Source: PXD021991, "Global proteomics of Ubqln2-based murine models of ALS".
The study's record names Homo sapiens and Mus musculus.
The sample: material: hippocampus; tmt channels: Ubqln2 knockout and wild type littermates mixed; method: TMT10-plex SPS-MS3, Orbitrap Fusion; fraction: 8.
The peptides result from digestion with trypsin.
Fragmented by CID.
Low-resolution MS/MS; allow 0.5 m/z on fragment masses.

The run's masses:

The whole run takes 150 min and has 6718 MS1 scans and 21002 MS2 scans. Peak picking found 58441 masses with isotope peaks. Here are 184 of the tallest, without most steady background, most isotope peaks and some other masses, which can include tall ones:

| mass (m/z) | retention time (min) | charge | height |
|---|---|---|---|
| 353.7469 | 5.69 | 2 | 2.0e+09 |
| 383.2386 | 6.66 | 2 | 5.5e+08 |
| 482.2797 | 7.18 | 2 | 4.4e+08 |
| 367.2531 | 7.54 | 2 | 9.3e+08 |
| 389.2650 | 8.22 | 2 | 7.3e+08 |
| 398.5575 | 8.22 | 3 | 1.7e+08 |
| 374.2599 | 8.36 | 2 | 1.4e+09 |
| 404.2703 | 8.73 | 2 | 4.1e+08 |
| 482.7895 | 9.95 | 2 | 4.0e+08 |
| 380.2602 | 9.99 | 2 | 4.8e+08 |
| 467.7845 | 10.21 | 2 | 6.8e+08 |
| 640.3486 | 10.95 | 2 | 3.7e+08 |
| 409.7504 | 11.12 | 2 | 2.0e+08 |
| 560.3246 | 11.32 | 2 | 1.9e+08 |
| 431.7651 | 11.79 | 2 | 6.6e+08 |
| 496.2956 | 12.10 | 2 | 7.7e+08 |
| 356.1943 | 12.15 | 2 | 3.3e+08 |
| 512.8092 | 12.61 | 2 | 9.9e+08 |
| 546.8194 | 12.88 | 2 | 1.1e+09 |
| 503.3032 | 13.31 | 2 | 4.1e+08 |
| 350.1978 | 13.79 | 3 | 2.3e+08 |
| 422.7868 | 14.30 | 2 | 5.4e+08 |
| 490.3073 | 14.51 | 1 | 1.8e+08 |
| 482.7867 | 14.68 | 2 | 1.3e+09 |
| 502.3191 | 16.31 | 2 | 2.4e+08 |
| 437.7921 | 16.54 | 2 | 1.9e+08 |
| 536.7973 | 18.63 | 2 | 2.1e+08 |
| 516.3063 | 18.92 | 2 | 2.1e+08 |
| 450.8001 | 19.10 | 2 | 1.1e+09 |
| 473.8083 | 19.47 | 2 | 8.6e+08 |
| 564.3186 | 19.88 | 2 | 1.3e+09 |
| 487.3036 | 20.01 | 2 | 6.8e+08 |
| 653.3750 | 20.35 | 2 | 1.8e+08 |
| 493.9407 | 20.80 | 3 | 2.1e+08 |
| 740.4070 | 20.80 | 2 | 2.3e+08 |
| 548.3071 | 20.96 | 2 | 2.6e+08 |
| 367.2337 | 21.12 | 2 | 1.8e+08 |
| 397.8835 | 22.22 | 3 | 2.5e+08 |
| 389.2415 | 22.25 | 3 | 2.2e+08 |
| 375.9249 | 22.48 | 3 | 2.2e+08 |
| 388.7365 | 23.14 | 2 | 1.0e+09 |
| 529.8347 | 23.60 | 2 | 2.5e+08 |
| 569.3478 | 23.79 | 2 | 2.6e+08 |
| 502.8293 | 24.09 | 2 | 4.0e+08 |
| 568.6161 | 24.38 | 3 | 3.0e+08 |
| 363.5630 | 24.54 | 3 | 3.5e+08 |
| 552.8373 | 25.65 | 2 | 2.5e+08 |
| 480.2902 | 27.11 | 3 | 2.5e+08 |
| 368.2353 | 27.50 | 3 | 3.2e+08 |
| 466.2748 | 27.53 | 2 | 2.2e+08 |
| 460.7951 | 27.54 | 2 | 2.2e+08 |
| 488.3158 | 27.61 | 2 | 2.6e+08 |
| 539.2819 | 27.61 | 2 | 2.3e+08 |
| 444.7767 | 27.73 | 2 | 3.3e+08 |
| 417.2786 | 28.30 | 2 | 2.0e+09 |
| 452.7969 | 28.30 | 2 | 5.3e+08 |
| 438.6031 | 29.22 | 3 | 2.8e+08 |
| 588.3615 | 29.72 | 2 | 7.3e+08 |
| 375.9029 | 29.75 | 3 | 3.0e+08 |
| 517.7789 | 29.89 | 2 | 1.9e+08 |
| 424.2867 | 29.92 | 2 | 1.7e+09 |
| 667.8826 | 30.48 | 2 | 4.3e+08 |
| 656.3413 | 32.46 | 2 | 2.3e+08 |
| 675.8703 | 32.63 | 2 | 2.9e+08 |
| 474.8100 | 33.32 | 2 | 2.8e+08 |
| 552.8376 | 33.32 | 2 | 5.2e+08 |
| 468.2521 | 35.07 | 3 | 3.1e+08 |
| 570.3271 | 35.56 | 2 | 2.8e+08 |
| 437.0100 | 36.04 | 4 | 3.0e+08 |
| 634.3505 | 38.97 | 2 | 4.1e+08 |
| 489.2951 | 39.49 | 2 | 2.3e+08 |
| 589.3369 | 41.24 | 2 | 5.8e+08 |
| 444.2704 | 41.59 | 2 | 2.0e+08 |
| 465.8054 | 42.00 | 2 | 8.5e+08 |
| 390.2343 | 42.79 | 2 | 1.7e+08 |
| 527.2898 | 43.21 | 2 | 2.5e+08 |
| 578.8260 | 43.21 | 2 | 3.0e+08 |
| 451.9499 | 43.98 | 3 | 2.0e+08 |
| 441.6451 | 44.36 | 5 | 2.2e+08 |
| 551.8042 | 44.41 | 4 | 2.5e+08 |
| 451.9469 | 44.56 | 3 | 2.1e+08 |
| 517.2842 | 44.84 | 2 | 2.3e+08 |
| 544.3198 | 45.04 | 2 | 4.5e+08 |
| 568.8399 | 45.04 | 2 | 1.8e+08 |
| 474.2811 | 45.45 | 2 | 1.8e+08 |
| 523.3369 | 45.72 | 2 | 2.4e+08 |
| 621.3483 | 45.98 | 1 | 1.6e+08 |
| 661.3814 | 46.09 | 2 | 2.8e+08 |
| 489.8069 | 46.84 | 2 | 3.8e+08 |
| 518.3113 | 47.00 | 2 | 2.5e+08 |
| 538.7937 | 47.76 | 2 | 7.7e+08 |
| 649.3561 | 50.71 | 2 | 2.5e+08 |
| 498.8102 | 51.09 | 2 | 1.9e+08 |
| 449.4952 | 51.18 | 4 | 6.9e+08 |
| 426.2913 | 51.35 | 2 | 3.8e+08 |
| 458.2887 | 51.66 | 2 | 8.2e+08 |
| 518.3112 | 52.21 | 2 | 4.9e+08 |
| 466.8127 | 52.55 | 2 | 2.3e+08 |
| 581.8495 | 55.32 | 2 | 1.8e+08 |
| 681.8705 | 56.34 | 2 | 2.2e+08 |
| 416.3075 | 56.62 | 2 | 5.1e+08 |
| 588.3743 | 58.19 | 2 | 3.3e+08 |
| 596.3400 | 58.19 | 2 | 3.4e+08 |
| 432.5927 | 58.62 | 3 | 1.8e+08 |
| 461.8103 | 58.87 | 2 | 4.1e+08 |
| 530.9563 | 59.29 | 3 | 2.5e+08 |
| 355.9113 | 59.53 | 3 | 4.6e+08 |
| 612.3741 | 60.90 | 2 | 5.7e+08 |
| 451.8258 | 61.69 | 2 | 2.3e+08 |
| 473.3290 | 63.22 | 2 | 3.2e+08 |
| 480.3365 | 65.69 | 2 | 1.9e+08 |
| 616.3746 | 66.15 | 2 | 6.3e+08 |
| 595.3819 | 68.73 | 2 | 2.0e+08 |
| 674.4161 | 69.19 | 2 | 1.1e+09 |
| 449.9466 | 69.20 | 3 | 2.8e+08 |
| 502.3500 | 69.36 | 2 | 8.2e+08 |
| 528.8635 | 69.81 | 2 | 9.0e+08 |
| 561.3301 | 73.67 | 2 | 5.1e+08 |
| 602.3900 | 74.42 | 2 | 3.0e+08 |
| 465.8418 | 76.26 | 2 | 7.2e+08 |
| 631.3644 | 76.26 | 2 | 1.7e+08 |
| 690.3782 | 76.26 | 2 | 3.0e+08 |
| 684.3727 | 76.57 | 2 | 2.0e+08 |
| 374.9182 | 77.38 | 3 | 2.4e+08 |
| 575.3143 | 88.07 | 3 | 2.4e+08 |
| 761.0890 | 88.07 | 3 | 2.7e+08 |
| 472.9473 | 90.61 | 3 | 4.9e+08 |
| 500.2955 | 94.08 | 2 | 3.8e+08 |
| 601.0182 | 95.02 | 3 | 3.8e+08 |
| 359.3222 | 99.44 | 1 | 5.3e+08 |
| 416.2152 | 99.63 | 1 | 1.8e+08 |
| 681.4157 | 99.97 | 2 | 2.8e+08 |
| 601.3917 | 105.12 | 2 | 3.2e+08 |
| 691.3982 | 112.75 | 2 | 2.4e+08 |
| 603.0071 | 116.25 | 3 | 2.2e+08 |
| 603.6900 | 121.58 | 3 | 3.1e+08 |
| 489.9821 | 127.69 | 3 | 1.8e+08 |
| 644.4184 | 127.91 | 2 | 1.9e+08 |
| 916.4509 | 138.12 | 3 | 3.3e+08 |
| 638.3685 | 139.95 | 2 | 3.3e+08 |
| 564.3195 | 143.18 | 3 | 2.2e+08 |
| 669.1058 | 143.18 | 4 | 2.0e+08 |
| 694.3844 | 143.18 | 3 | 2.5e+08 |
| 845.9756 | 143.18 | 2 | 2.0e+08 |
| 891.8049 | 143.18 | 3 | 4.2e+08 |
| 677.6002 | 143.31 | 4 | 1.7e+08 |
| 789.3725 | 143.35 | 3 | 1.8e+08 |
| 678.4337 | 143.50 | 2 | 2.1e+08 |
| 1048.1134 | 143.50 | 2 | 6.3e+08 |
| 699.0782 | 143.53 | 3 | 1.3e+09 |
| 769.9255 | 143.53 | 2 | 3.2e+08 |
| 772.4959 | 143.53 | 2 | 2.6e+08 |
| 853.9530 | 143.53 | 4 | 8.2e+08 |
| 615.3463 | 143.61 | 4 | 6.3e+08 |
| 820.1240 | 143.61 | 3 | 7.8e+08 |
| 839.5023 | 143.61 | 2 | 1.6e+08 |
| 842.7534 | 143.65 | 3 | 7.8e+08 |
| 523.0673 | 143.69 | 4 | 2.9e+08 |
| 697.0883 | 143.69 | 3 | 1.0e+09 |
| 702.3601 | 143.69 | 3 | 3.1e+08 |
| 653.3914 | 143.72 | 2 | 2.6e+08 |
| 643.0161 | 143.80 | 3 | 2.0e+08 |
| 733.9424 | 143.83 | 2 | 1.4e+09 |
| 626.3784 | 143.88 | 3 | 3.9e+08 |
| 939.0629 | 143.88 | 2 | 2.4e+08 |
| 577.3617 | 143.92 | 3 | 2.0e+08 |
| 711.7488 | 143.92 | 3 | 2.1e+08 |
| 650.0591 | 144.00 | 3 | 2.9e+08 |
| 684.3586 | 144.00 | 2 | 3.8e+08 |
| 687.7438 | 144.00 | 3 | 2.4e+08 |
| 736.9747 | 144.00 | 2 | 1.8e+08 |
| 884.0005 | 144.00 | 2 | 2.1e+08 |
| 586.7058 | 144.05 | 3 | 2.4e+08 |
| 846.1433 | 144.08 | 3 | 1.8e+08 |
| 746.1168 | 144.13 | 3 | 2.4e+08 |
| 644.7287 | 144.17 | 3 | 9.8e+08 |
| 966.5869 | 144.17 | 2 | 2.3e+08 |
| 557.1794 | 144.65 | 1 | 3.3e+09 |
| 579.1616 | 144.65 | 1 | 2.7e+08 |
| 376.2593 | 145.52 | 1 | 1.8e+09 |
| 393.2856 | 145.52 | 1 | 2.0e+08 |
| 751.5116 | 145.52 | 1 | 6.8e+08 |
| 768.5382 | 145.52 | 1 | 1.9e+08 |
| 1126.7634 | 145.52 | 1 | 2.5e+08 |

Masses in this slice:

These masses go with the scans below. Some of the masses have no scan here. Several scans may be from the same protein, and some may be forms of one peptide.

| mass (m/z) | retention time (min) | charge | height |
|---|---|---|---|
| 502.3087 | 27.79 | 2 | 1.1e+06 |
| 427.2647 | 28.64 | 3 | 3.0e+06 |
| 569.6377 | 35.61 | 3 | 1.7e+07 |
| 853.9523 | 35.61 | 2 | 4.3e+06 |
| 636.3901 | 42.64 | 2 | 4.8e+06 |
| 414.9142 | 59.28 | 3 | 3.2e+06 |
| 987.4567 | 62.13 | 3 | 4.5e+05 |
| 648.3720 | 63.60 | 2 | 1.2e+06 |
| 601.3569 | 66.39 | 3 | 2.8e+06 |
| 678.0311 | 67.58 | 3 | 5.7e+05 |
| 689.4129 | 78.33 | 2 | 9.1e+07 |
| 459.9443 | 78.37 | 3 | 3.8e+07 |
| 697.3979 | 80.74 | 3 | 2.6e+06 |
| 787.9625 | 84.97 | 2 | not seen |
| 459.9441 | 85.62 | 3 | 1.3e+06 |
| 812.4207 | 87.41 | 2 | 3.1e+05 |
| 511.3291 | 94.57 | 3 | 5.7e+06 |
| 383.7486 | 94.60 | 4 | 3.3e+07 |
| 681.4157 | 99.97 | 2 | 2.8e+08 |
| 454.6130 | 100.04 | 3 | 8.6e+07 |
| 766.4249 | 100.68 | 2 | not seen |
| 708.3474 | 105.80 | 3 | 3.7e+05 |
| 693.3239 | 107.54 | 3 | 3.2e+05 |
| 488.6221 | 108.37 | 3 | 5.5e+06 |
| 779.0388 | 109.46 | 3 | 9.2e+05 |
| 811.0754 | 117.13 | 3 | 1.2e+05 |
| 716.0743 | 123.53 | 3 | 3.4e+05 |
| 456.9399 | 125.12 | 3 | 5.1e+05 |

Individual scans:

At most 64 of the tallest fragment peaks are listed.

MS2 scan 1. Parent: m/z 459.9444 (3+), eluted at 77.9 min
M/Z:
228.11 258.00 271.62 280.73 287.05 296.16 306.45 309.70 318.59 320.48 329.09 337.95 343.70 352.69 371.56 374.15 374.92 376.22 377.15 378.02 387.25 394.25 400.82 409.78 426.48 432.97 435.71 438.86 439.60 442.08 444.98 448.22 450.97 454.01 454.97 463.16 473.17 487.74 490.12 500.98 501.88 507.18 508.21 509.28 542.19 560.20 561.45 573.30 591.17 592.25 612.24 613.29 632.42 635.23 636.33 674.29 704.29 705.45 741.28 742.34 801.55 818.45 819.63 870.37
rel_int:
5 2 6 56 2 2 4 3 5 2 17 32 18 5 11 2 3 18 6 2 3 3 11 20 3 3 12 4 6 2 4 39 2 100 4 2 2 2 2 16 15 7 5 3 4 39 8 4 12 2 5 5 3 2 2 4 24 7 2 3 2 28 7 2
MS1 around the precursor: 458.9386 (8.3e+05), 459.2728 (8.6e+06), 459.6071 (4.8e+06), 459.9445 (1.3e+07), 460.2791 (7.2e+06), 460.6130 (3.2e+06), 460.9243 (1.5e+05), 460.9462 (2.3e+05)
Sequences that fit:
1. (tmt)-M(ox)LTINPSK(tmt)	99%
Source protein: Calcium/calmodulin-dependent protein kinase type II subunit alpha (Camk2a, P11798)
Fragment ions:
280.73,y3++
337.95,y4++
343.70,b4-H2O++
376.22,y1
394.25,y5++
400.82,b5-H2O++
409.78,b5++
435.71,y6-H2O++
454.01,parent-H2O+++
490.12,b2
560.20,y3
591.17,b3
592.25,b3 13C
674.29,y4
704.29,b4
705.45,b4 13C
818.45,b5
819.63,b5 13C

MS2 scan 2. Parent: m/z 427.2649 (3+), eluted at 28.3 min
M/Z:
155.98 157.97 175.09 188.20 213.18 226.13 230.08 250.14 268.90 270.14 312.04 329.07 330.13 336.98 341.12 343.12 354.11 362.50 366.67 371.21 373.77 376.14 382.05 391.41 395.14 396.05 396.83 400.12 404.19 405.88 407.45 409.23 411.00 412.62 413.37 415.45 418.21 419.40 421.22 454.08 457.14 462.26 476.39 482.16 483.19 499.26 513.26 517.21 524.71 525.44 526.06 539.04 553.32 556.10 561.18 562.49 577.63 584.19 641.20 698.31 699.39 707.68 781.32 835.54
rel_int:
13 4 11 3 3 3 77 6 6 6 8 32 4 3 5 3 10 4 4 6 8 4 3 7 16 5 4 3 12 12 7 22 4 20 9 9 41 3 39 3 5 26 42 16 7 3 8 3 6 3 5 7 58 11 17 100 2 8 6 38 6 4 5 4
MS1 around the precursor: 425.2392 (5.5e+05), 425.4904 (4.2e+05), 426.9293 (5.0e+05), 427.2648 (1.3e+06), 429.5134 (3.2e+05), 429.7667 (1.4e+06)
Sequences that fit:
1. (tmt)-LRPQQVPGR	60%
Source protein: Cytosolic carboxypeptidase 1 (Agtpbp1, Q641K1), if the peptide is right
Fragment ions:
175.09,y1
312.04,y3-NH3
329.07,y3
343.12,b1
354.11,b4-NH3++ or b4-H2O++
421.22,parent-H2O+++
476.39,b6++
482.16,b2-NH3
483.19,b2-NH3 13C
499.26,b2
524.71,b7++
553.32,b8++
556.10,y5
781.32,y7

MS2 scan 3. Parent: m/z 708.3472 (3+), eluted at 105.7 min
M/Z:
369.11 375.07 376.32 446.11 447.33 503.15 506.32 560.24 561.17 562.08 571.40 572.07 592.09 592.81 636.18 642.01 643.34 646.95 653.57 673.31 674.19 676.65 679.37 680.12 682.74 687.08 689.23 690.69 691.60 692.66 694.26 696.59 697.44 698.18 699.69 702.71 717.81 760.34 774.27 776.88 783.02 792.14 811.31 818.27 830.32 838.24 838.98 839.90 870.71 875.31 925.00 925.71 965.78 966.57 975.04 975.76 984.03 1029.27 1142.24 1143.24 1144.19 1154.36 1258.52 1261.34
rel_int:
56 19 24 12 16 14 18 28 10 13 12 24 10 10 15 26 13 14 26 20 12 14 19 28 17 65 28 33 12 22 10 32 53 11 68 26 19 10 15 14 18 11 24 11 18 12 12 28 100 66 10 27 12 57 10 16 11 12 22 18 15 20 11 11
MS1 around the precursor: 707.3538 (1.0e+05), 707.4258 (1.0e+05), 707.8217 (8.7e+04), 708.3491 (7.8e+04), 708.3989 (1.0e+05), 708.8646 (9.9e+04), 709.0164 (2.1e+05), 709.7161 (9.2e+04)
Sequences that fit:
1. (tmt)-GPDWNTELYEEGGATVR	99%
Source protein: Phosphorylase b kinase regulatory subunit alpha, skeletal muscle isoform (Phka1, P18826)
Fragment ions:
375.07,y3
446.11,y4
503.15,y5
560.24,y6
561.17,y6 13C
689.23,y7
717.81,b10++
818.27,y8
870.71,y15++
875.31,b14++
975.04,b16++
1029.27,b7

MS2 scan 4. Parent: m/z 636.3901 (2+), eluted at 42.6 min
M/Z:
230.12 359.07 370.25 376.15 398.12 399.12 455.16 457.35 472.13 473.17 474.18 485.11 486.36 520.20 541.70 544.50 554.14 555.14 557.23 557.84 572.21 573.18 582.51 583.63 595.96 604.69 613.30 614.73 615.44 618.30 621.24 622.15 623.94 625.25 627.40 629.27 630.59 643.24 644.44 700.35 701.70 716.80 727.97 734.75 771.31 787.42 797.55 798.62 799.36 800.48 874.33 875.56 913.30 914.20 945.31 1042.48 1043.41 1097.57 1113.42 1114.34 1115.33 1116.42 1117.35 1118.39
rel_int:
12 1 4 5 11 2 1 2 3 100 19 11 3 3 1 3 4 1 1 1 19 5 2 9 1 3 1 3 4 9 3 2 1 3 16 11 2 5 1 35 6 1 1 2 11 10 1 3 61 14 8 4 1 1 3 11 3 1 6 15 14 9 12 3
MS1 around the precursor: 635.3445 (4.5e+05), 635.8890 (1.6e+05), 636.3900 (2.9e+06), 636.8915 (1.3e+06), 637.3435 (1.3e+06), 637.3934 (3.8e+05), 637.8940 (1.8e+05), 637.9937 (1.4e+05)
Sequences that fit:
1. (tmt)-PASSAGVPK(tmt)	99%
Source protein: Tetratricopeptide repeat protein 9A (Ttc9, Q3V038)
Fragment ions:
370.25,a2
376.15,y1
398.12,b2
399.12,b2 13C
473.17,y2
474.18,y2 13C
485.11,b3
572.21,b4 or y3
625.25,b5-H2O
627.40,parent-H2O++
629.27,y4
643.24,b5
700.35,y5
771.31,a7
787.42,y6
799.36,b7
800.48,b7 13C
874.33,y7
945.31,y8

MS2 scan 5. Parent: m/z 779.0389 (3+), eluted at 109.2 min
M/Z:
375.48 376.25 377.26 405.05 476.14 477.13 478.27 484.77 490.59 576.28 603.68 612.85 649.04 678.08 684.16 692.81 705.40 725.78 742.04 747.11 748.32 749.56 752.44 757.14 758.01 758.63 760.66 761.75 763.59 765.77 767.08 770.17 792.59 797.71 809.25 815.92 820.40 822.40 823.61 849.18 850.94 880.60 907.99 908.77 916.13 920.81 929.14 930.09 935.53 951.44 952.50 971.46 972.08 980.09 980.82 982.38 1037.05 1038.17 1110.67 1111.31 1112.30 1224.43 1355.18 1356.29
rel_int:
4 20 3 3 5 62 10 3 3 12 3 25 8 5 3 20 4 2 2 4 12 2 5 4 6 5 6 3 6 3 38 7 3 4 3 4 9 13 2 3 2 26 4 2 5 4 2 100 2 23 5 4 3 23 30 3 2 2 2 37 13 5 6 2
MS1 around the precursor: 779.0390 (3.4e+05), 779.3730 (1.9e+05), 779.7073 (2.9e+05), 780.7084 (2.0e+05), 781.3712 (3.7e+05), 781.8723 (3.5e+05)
Sequences that fit:
1. (tmt)-QYDSVEC(cam)PFC(cam)DEVTK(tmt)	99%
Source protein: Cyclin-dependent kinase 9 (Cdk9, Q99J95)
Fragment ions:
376.25,y1
377.26,y1 13C
477.13,y2
478.27,y2 13C
576.28,y3
612.85,y8++
692.81,y9++
705.40,y4
748.32,y10-H2O++
815.92,b11++
820.40,y5
822.40,b5
880.60,b12++
907.99,y13++
930.09,b13++
951.44,b6
952.50,b6 13C
980.82,b14++
1111.31,b7
1112.30,b7 13C
1224.43,y8

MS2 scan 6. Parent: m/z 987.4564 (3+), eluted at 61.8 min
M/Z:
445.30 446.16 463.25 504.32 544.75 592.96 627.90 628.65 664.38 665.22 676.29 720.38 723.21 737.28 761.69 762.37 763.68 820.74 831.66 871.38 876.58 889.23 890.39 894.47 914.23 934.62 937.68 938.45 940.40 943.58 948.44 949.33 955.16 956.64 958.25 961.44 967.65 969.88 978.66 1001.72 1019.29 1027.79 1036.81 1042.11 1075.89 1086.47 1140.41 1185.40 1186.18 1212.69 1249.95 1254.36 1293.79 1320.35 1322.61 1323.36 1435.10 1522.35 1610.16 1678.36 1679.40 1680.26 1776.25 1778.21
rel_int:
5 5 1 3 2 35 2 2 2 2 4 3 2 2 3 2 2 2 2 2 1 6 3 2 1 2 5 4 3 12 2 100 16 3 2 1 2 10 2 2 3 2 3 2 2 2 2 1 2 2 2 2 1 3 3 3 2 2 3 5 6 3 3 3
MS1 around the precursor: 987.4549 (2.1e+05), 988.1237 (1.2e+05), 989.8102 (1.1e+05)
Sequences that fit:
1. (tmt)-SPSQNSQQSFDSSS(ph)PPTPQC(cam)QK(tmt)	90%
2. (tmt)-SPSQNSQQSFDSS(ph)SPPTPQC(cam)QK(tmt)	5%
Too few site-determining ions to place the modification firmly.
Source protein: Breakpoint cluster region protein (Bcr, Q6PAJ1)
Fragment ions (best match):
445.30,y5++
504.32,y2
592.96,y8++
676.29,y9++
761.69,b12++
820.74,y12++
871.38,y5-H2O
889.23,y5
890.39,y5 13C
894.47,y13++
940.40,b7-H2O
955.16,parent-H3PO4+++
958.25,b7
1086.47,b8
1320.35,b10
1322.61,y21++
1522.35,b12

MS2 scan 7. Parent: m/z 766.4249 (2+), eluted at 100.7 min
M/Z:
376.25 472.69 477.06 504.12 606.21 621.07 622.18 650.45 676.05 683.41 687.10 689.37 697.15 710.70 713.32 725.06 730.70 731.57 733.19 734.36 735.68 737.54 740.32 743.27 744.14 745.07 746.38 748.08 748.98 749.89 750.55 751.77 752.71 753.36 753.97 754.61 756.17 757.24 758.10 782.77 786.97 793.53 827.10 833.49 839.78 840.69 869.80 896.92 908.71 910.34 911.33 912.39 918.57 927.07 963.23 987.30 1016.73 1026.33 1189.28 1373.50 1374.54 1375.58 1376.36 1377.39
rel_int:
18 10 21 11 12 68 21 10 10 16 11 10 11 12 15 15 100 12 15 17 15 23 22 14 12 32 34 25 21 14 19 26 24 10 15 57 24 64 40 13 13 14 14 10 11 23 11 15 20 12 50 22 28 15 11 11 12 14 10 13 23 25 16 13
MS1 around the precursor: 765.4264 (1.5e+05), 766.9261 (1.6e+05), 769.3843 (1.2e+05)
Sequences that fit:
1. (tmt)-LYDASFETK(tmt)	99%
Source protein: Destrin (Dstn, Q9R0P5)
Fragment ions:
376.25,y1
477.06,y2
606.21,y3
621.07,b3
622.18,b3 13C
753.36,y4
757.24,parent-H2O++
911.33,y6
912.39,y6 13C
1026.33,y7
1189.28,y8

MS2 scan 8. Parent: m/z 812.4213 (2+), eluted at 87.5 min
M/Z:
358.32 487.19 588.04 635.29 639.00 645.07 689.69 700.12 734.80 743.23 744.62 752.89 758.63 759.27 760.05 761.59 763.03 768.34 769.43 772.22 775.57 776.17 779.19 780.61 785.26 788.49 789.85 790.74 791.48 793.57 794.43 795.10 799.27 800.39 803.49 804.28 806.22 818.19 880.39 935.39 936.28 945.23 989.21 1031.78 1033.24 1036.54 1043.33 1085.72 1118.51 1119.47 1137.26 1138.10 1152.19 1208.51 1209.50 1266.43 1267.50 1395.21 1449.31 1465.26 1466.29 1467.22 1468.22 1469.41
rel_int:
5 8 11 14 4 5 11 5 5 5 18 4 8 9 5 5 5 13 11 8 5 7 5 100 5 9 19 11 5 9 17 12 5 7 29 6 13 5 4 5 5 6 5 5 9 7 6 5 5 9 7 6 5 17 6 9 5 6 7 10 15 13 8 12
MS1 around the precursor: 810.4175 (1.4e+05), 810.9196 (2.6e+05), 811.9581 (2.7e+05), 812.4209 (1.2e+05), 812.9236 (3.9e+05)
Sequences that fit:
1. (tmt)-WATTEPQFTASR	99%
Source protein: 5-cytosine rRNA methyltransferase NSUN4 (Nsun4, Q9CZ57)
Fragment ions:
487.19,b2
588.04,b3
800.39,b5-H2O
803.49,parent-H2O++
806.22,y7
818.19,b5
935.39,y8
1036.54,y9
1043.33,b7
1119.47,y10-H2O
1208.51,y11
1209.50,y11 13C

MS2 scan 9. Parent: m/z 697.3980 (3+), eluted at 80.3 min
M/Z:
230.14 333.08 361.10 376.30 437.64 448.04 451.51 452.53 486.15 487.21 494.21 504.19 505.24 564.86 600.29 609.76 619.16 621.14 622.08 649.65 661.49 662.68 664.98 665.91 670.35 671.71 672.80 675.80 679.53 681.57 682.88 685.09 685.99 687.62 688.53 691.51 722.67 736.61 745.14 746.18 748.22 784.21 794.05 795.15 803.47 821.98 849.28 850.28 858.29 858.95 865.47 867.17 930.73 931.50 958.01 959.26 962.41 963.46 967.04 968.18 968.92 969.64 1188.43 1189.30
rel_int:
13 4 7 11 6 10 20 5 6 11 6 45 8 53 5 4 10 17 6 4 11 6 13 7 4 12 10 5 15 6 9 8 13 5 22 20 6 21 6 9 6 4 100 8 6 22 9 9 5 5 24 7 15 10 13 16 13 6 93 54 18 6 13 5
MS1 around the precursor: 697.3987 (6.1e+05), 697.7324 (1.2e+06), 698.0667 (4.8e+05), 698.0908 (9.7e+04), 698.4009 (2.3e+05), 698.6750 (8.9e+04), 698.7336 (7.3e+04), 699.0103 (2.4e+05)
Sequences that fit:
1. (tmt)-MSPK(tmt)PELTEDQK(tmt)	99%
Source protein: Centrin-2 (Cetn2, Q9R1K9)
Fragment ions:
333.08,a1
361.10,b1
376.30,y1
448.04,b2
486.15,y2-H2O
487.21,y2-NH3
504.19,y2
505.24,y2 13C
564.86,b6++
619.16,y3
621.14,b7++
671.71,b8++
691.51,parent-H2O+++
736.61,b9++
748.22,y4
794.05,b10++
821.98,y10++
849.28,y5
865.47,y11++
962.41,y6
963.46,y6 13C
1188.43,y8
1189.30,y8 13C

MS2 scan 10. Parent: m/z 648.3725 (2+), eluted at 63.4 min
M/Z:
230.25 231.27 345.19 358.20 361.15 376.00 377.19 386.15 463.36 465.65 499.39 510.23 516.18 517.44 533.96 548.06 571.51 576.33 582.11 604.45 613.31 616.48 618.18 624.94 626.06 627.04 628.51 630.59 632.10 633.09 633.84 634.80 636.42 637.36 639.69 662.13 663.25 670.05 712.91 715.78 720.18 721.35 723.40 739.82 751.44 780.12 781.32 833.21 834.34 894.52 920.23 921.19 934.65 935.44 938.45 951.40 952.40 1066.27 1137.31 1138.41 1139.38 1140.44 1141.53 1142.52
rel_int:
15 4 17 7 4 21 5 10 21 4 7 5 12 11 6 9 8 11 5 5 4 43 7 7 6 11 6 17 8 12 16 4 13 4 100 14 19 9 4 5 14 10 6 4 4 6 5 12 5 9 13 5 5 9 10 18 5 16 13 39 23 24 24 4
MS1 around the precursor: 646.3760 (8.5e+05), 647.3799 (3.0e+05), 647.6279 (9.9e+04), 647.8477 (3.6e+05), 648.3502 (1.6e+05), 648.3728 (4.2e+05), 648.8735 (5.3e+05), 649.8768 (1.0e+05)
Sequences that fit:
1. (tmt)-DGNGFISK(tmt)	50%
2. (tmt)-DGNGFLSK(tmt)	50%
I/L variants: identical fragment masses.
Source protein: Calcium-binding protein 7 (Cabp7, Q91ZM8) (or a close relative)
Fragment ions (best match):
345.19,b1
358.20,y1-H2O
376.00,y1
377.19,y1 13C
463.36,y2
516.18,b3
576.33,y3
639.69,parent-H2O++
720.18,b5
723.40,y4
833.21,b6
834.34,b6 13C
894.52,y6
920.23,b7
921.19,b7 13C
951.40,y7
952.40,y7 13C

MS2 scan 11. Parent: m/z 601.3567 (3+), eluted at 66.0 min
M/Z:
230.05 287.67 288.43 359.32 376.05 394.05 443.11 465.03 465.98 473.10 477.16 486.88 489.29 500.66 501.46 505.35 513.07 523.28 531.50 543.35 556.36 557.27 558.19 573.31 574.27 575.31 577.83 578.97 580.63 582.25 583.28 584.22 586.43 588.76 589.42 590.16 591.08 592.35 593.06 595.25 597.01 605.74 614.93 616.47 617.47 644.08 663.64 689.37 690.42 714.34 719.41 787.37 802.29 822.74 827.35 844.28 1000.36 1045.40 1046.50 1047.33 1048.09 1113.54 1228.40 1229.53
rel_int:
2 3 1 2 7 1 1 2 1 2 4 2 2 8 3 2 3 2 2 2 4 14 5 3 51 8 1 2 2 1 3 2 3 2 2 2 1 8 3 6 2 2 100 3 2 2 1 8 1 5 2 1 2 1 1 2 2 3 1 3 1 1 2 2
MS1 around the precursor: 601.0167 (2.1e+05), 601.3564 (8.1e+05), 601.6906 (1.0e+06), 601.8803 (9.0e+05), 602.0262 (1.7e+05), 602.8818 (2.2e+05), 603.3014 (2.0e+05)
Sequences that fit:
1. (tmt)-GR(me)GSLASGALDPTK(tmt)	80%
Source protein: Breakpoint cluster region protein (Bcr, Q6PAJ1), if the peptide is right
Fragment ions:
287.67,y3++
376.05,y1
465.03,b8++
477.16,y2
556.36,y3-H2O
557.27,b10++ or y3-NH3
573.31,a4
574.27,y3
575.31,y3 13C
583.28,b4-H2O
592.35,y10-H2O++
614.93,b11++
689.37,y4
690.42,y4 13C
714.34,b5
802.29,y5

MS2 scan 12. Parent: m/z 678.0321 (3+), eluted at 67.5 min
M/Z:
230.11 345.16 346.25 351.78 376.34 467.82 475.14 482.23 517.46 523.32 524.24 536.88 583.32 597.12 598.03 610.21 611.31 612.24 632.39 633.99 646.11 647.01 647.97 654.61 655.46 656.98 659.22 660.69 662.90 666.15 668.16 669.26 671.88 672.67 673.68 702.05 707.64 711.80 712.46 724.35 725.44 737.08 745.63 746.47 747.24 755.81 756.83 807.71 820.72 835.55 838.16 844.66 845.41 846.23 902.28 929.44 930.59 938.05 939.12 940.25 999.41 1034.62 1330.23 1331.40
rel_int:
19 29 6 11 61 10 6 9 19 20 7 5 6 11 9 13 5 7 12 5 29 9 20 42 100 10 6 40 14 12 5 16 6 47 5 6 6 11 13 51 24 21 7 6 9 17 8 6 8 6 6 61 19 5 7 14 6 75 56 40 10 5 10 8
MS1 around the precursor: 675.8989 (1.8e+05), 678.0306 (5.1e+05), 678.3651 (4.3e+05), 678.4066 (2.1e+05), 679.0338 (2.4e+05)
Sequences that fit:
1. (tmt)-DK(tmt)PYAC(cam)DNSFK(tmt)	99%
Source protein: Double PHD fingers 2 (Dpf2, D3Z5N6)
Fragment ions:
345.16,b1
351.78,b2++
376.34,y1
482.23,b4++
517.46,b5++
523.32,y2
524.24,y2 13C
597.12,b6++
610.21,y3
611.31,y3 13C
654.61,b7++
656.98,y9-H2O++
666.15,y9++
711.80,b8++
724.35,y4
725.44,y4 13C
755.81,b9++
835.55,y10-H2O++
844.66,y10++
999.41,y6

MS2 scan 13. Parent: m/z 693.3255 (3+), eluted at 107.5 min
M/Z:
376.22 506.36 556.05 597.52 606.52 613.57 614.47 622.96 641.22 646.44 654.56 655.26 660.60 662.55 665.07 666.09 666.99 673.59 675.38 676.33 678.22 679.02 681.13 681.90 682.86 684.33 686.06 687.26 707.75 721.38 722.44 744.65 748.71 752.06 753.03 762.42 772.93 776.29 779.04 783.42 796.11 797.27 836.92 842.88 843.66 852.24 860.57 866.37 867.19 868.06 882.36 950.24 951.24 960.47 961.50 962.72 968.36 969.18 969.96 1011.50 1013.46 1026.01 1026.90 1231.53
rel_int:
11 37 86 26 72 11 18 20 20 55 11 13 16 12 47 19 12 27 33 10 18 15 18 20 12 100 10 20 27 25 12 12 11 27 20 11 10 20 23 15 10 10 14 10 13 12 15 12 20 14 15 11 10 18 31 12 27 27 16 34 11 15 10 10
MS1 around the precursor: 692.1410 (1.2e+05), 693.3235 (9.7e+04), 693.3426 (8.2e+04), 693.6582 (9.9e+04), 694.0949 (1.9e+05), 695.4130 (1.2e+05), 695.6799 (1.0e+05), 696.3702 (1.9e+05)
Sequences that fit:
1. (tmt)-FNEYVEVTDSPDYDR	99%
Source protein: Phosphatase and actin regulator (Phactr2, Q91VK6)
Fragment ions:
506.36,b6++
556.05,b7++
606.52,b8++
665.07,y5
666.09,y5 13C
687.26,parent-H2O+++
752.06,y6
783.42,b4
867.19,y7
868.06,y7 13C
882.36,b5
968.36,y8
1011.50,b6

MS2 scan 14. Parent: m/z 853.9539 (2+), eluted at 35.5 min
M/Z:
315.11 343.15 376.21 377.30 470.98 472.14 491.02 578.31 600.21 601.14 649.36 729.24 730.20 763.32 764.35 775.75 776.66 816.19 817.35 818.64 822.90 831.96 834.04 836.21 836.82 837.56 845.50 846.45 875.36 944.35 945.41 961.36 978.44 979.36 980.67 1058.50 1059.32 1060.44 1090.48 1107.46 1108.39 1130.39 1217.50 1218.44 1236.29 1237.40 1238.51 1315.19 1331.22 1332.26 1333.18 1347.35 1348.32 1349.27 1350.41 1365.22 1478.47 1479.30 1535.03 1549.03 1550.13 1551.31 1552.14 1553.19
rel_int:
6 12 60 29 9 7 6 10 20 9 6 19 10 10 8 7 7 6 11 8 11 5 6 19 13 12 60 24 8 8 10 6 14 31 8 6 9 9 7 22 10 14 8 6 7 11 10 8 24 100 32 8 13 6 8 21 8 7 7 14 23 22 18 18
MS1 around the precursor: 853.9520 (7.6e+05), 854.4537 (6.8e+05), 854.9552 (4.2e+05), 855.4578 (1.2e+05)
Sequences that fit:
1. (tmt)-LQEESQNASDK(tmt)	99%
Source protein: Signal-induced proliferation-associated 1-like protein 1 (Sipa1l1, Q8C0T5)
Fragment ions:
315.11,a1
343.15,b1
376.21,y1
578.31,y3
600.21,b3
601.14,b3 13C
649.36,y4
729.24,b4
730.20,b4 13C
763.32,y5
944.35,b6
961.36,y7-NH3
978.44,y7
1058.50,b7
1090.48,y8-NH3
1107.46,y8
1108.39,y8 13C

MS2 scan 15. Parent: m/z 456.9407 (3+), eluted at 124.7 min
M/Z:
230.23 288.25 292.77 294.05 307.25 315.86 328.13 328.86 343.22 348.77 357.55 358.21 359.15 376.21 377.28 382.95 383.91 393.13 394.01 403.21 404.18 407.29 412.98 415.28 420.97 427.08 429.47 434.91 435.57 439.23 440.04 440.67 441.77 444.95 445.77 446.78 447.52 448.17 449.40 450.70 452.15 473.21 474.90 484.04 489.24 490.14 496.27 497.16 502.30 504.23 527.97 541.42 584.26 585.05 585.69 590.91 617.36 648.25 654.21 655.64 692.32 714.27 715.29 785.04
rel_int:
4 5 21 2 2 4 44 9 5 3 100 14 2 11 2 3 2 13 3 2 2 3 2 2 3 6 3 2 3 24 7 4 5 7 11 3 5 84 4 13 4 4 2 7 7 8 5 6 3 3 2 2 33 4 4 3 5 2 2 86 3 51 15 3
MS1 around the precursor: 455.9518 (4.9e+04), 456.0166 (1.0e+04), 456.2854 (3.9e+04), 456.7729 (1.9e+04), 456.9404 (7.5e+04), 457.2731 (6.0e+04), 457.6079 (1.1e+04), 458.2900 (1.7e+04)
Sequences that fit:
1. (tmt)-LLQAPDVDLR	99%
Source protein: VPS10 domain-containing receptor SorCS3 (Sorcs3, Q8VI51)
Fragment ions:
288.25,y2
292.77,b3++
343.22,b1
357.55,y6++
393.13,y7++
403.21,y3
502.30,y4
584.26,b3
617.36,y5
655.64,b4
714.27,y6
715.29,y6 13C

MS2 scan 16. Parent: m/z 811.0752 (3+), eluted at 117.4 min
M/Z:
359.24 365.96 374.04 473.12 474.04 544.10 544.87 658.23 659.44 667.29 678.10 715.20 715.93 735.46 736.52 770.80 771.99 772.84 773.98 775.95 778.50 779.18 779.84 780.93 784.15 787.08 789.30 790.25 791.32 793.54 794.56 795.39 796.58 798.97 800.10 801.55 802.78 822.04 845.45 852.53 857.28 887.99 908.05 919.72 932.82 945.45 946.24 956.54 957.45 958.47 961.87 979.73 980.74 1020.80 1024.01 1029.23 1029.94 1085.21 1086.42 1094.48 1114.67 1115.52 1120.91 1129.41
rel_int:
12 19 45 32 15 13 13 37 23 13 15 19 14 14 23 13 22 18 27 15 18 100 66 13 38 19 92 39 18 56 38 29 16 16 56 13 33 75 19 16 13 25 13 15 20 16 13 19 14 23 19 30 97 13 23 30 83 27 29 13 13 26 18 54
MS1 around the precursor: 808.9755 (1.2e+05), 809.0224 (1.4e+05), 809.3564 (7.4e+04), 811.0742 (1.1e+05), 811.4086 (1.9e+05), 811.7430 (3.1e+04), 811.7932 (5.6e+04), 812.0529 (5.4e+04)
Sequences that fit:
1. (tmt)-AVDTVELQDNGDGVMNAVQAR	99%
Source protein: TOG array regulator of axonemal microtubules protein 1 (Togaram1, Q6A070)
Fragment ions:
374.04,y3
473.12,y4
544.10,y5
658.23,y6
715.20,b5
789.30,y7
790.25,y7 13C
822.04,b14++
945.45,y9
979.73,b17++
1029.94,b18++
1129.41,b20++

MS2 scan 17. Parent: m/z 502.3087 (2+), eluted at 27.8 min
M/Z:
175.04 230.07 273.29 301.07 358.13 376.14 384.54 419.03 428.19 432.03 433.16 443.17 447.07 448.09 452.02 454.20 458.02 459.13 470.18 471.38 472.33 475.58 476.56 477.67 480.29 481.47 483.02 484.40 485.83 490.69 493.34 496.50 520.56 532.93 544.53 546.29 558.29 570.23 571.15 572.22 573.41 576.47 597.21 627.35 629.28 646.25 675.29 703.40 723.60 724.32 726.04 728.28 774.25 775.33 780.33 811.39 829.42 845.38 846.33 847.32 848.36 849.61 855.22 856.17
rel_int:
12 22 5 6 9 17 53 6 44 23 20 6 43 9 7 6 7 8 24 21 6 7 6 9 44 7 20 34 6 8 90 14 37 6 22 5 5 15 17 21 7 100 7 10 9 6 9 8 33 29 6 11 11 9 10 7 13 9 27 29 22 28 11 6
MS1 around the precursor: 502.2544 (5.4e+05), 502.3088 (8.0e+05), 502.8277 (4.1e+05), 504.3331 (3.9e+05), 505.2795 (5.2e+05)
Sequences that fit:
1. (tmt)-AGLVGTTR	99%
Source protein: Phosphatase and actin regulator (Phactr2, Q91VK6)
Fragment ions:
175.04,y1
273.29,a1
301.07,b1
358.13,b2
493.34,parent-H2O++
570.23,b4
627.35,b5
646.25,y6
703.40,y7
728.28,b6
811.39,b7-H2O
829.42,b7

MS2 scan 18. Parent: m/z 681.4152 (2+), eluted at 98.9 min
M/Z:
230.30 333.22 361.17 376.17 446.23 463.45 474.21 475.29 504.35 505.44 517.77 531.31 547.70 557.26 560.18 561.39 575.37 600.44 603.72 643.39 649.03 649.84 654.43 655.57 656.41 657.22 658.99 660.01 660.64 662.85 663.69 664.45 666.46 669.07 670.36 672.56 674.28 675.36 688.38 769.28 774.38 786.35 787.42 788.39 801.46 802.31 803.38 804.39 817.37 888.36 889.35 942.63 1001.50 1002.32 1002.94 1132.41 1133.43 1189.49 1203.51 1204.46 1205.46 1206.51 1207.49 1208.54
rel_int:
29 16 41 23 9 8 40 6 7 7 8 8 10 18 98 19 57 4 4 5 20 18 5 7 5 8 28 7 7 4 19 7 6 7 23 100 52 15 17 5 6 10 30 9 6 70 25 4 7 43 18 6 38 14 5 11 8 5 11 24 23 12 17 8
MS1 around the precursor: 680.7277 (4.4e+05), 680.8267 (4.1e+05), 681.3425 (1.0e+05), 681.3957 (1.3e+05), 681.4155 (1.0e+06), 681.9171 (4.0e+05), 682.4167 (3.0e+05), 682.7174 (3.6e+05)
Relative to scan 1, this peptide measures about 16.00 Da lighter. Recurring here: scan 1's y1, y3 and y4. Moved by the same mass: scan 1's b2 to 474.21, b3 to 575.37, b4 to 688.38, b5 to 802.31.
Sequences that fit:
1. (tmt)-MLTINPSK(tmt)	99%
Source protein: Calcium/calmodulin-dependent protein kinase type II subunit alpha (Camk2a, P11798)
Fragment ions:
333.22,a1
361.17,b1
376.17,y1
446.23,a2 or y2-NH3
474.21,b2
475.29,b2 13C
557.26,b3-H2O
560.18,y3
575.37,b3
657.22,y4-NH3
670.36,b4-H2O
672.56,parent-H2O++
674.28,y4
675.36,y4 13C
688.38,b4
774.38,a5
787.42,y5
788.39,y5 13C
802.31,b5
803.38,b5 13C
888.36,y6
889.35,y6 13C
1001.50,y7
1002.32,y7 13C

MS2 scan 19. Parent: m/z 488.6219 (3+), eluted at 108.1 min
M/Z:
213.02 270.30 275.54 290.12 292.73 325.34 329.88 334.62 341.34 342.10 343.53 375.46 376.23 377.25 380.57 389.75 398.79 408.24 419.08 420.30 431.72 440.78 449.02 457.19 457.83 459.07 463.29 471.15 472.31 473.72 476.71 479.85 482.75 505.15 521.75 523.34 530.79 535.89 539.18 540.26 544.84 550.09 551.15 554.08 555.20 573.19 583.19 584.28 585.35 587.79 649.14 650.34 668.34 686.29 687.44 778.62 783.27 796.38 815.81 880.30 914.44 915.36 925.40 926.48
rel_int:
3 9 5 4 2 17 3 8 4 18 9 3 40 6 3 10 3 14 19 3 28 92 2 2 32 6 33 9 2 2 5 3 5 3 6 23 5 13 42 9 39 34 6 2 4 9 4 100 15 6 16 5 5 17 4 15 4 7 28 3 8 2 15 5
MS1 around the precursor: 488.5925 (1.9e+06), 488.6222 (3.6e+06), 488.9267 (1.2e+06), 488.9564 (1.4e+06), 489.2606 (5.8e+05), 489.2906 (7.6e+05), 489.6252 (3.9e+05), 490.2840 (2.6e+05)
Sequences that fit:
1. (tmt)-IQIPDEYK(tmt)	99%
Source protein: Neural cell adhesion molecule L1 (L1cam, P11627)
Fragment ions:
270.30,y2++
376.23,y1
377.25,y1 13C
389.75,b5-H2O++
398.79,b5++
431.72,y5-H2O++
440.78,y5++
463.29,b6++
471.15,b2
472.31,b2 13C
535.89,b7-H2O++
539.18,y2
540.26,y2 13C
544.84,b7++
584.28,b3
585.35,b3 13C
668.34,y3
783.27,y4
796.38,b5
880.30,y5
925.40,b6
926.48,b6 13C

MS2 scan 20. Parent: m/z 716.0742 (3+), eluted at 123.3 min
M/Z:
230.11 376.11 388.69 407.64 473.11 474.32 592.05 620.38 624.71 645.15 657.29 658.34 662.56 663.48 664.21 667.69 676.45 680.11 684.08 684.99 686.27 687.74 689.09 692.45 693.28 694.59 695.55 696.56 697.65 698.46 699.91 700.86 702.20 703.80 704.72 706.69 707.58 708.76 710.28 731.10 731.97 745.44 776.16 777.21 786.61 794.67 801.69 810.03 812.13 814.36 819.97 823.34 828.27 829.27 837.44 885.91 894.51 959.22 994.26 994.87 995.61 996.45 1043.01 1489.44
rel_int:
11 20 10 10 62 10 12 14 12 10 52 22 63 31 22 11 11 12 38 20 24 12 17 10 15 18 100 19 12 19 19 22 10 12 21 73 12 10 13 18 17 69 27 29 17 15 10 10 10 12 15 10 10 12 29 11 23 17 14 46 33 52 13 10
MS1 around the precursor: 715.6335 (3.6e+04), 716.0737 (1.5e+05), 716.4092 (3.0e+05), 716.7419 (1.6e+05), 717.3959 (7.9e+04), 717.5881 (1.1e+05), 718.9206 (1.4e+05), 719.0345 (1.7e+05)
Sequences that fit:
1. (tmt)-EWIRPLASGSYPSPK(tmt)	99%
Source protein: F-box only protein 42 (Fbxo42, Q6PDJ6)
Fragment ions:
376.11,y1
407.64,b4++
473.11,y2
592.05,b8++
620.38,b9++
657.29,y4
664.21,b10++
710.28,parent-H2O+++
745.44,b11++
801.69,y13++
814.36,b4
837.44,b13++
894.51,y14++

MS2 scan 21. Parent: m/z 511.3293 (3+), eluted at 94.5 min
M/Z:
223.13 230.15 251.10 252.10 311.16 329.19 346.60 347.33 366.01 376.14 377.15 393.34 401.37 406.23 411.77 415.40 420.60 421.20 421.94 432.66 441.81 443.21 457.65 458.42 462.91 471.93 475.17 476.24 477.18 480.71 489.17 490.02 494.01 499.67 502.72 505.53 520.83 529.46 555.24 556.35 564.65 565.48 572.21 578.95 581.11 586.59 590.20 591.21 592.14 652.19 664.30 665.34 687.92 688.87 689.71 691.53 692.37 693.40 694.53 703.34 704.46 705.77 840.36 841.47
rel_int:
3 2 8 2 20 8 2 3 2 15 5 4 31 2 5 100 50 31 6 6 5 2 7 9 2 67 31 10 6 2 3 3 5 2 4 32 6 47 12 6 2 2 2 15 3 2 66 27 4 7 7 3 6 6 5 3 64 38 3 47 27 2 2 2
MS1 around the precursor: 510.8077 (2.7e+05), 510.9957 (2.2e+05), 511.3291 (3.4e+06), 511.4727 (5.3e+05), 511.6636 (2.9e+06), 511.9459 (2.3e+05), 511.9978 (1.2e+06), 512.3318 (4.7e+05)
Sequences that fit:
1. (tmt)-VLLHHLDVK(tmt)	99%
Source protein: Neural cell adhesion molecule L1 (L1cam, P11627)
Fragment ions:
329.19,b1
346.60,b4++
376.14,y1
377.15,y1 13C
415.40,b5++
420.60,y5++
471.93,b6++
475.17,y2
476.24,y2 13C
489.17,y6++
505.53,parent-H2O+++
529.46,b7++
555.24,b3
578.95,b8++
590.20,y3
591.21,y3 13C
692.37,b4
703.34,y4
704.46,y4 13C
840.36,y5

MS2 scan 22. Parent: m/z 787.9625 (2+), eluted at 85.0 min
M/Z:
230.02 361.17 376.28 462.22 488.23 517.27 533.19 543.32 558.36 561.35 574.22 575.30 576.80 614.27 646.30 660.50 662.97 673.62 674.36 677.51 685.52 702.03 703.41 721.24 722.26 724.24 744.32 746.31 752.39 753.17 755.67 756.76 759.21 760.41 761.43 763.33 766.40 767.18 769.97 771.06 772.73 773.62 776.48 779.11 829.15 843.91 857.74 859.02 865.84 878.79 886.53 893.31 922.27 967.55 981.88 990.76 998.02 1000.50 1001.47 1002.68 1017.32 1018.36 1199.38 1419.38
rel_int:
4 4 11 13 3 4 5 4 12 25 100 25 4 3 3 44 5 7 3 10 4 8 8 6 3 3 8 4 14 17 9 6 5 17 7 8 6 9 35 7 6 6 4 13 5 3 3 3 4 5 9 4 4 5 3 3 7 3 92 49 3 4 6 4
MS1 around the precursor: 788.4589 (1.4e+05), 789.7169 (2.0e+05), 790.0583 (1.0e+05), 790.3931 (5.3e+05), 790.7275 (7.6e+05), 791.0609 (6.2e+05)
Sequences that fit:
1. (tmt)-GSLASGALDPTK(tmt)	90%
Source protein: Breakpoint cluster region protein (Bcr, Q6PAJ1)
Fragment ions:
376.28,y1
558.36,b4
574.22,y3
575.30,y3 13C
674.36,a6
779.11,parent-H2O++
886.53,b8
1000.50,y8-NH3
1001.47,b9

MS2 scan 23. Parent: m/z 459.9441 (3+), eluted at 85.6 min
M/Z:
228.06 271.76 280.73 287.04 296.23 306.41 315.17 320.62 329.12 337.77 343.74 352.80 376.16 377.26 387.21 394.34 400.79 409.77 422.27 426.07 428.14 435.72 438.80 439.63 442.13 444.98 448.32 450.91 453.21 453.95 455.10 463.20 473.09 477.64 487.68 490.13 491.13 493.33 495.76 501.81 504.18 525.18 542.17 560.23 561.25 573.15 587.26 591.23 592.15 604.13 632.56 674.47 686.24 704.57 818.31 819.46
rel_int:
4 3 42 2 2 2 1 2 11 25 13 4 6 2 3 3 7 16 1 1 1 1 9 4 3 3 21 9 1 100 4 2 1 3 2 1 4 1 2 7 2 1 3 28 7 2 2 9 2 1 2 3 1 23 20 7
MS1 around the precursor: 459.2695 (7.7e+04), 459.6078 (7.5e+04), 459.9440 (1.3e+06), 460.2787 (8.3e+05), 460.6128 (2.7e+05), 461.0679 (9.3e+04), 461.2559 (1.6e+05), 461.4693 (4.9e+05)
Same precursor as scan 1, but 8 min later. The peaks in common include scan 1's b3, b5, b5++, y1, y3, y3++, y4++ and y5++.
Sequences that fit:
1. (tmt)-M(ox)LTINPSK(tmt)	99%
Source protein: Calcium/calmodulin-dependent protein kinase type II subunit alpha (Camk2a, P11798)
Fragment ions:
280.73,y3++
329.12,y4-NH3++ or y4-H2O++
337.77,y4++
343.74,b4-H2O++
352.80,b4++
376.16,y1
377.26,y1 13C
394.34,y5++
400.79,b5-H2O++
409.77,b5++
453.95,parent-H2O+++
542.17,y3-H2O
560.23,y3
561.25,y3 13C
591.23,b3
592.15,b3 13C
818.31,b5
819.46,b5 13C

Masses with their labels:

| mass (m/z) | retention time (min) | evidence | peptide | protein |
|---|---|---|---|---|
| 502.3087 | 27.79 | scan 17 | (tmt)-AGLVGTTR | Phactr2 |
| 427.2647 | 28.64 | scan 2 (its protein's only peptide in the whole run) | (tmt)-LRPQQVPGR (uncertain) | Agtpbp1, if the peptide is right (rests on one peptide) |
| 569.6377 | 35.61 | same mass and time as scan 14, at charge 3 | (tmt)-LQEESQNASDK(tmt) | Sipa1l1 |
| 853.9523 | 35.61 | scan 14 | (tmt)-LQEESQNASDK(tmt) | Sipa1l1 |
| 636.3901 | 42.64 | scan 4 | (tmt)-PASSAGVPK(tmt) | Ttc9 |
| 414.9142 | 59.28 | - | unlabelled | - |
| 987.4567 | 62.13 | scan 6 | (tmt)-SPSQNSQQSFDSSS(ph)PPTPQC(cam)QK(tmt) (site uncertain) | Bcr |
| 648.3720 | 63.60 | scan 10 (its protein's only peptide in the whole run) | (tmt)-DGNGFISK(tmt) (I or L uncertain) | Cabp7 (or a close relative) (rests on one peptide) |
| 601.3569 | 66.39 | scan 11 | (tmt)-GR(me)GSLASGALDPTK(tmt) (uncertain) | Bcr, if the peptide is right |
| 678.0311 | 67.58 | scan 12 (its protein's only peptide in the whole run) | (tmt)-DK(tmt)PYAC(cam)DNSFK(tmt) | Dpf2 (rests on one peptide) |
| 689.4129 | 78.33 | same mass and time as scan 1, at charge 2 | (tmt)-M(ox)LTINPSK(tmt) | Camk2a |
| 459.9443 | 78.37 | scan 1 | (tmt)-M(ox)LTINPSK(tmt) | Camk2a |
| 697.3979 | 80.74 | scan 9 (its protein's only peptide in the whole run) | (tmt)-MSPK(tmt)PELTEDQK(tmt) | Cetn2 (rests on one peptide) |
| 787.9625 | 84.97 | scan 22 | (tmt)-GSLASGALDPTK(tmt) | Bcr |
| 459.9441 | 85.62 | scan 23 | (tmt)-M(ox)LTINPSK(tmt) | Camk2a |
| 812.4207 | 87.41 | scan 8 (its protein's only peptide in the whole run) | (tmt)-WATTEPQFTASR | Nsun4 (rests on one peptide) |
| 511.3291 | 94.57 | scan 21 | (tmt)-VLLHHLDVK(tmt) | L1cam |
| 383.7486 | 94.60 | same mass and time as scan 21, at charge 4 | (tmt)-VLLHHLDVK(tmt) | L1cam |
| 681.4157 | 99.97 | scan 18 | (tmt)-MLTINPSK(tmt) | Camk2a |
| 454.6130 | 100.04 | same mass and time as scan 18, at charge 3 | (tmt)-MLTINPSK(tmt) | Camk2a |
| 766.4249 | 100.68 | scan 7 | (tmt)-LYDASFETK(tmt) | Dstn |
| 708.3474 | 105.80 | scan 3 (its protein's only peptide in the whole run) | (tmt)-GPDWNTELYEEGGATVR | Phka1 (rests on one peptide) |
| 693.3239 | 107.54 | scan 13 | (tmt)-FNEYVEVTDSPDYDR | Phactr2 |
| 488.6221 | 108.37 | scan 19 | (tmt)-IQIPDEYK(tmt) | L1cam |
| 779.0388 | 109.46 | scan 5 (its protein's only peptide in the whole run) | (tmt)-QYDSVEC(cam)PFC(cam)DEVTK(tmt) | Cdk9 (rests on one peptide) |
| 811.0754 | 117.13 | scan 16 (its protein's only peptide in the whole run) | (tmt)-AVDTVELQDNGDGVMNAVQAR | Togaram1 (rests on one peptide) |
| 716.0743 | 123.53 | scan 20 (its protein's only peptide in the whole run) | (tmt)-EWIRPLASGSYPSPK(tmt) | Fbxo42 (rests on one peptide) |
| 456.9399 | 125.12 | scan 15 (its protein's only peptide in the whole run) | (tmt)-LLQAPDVDLR | Sorcs3 (rests on one peptide) |

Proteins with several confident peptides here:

- Scans 6 and 22: 2 peptides of Breakpoint cluster region protein (Bcr, Q6PAJ1). These scans cover residues 371-392 and 474-485 of its 1270 residues. Scan 11 may belong here too.
- Scans 13 and 17: 2 peptides of Phosphatase and actin regulator (Phactr2, Q91VK6). These scans cover residues 299-306 and 615-629 of its 673 residues.
- Scans 19 and 21: 2 peptides of Neural cell adhesion molecule L1 (L1cam, P11627). These scans cover residues 20-27 and 1097-1105 of its 1260 residues.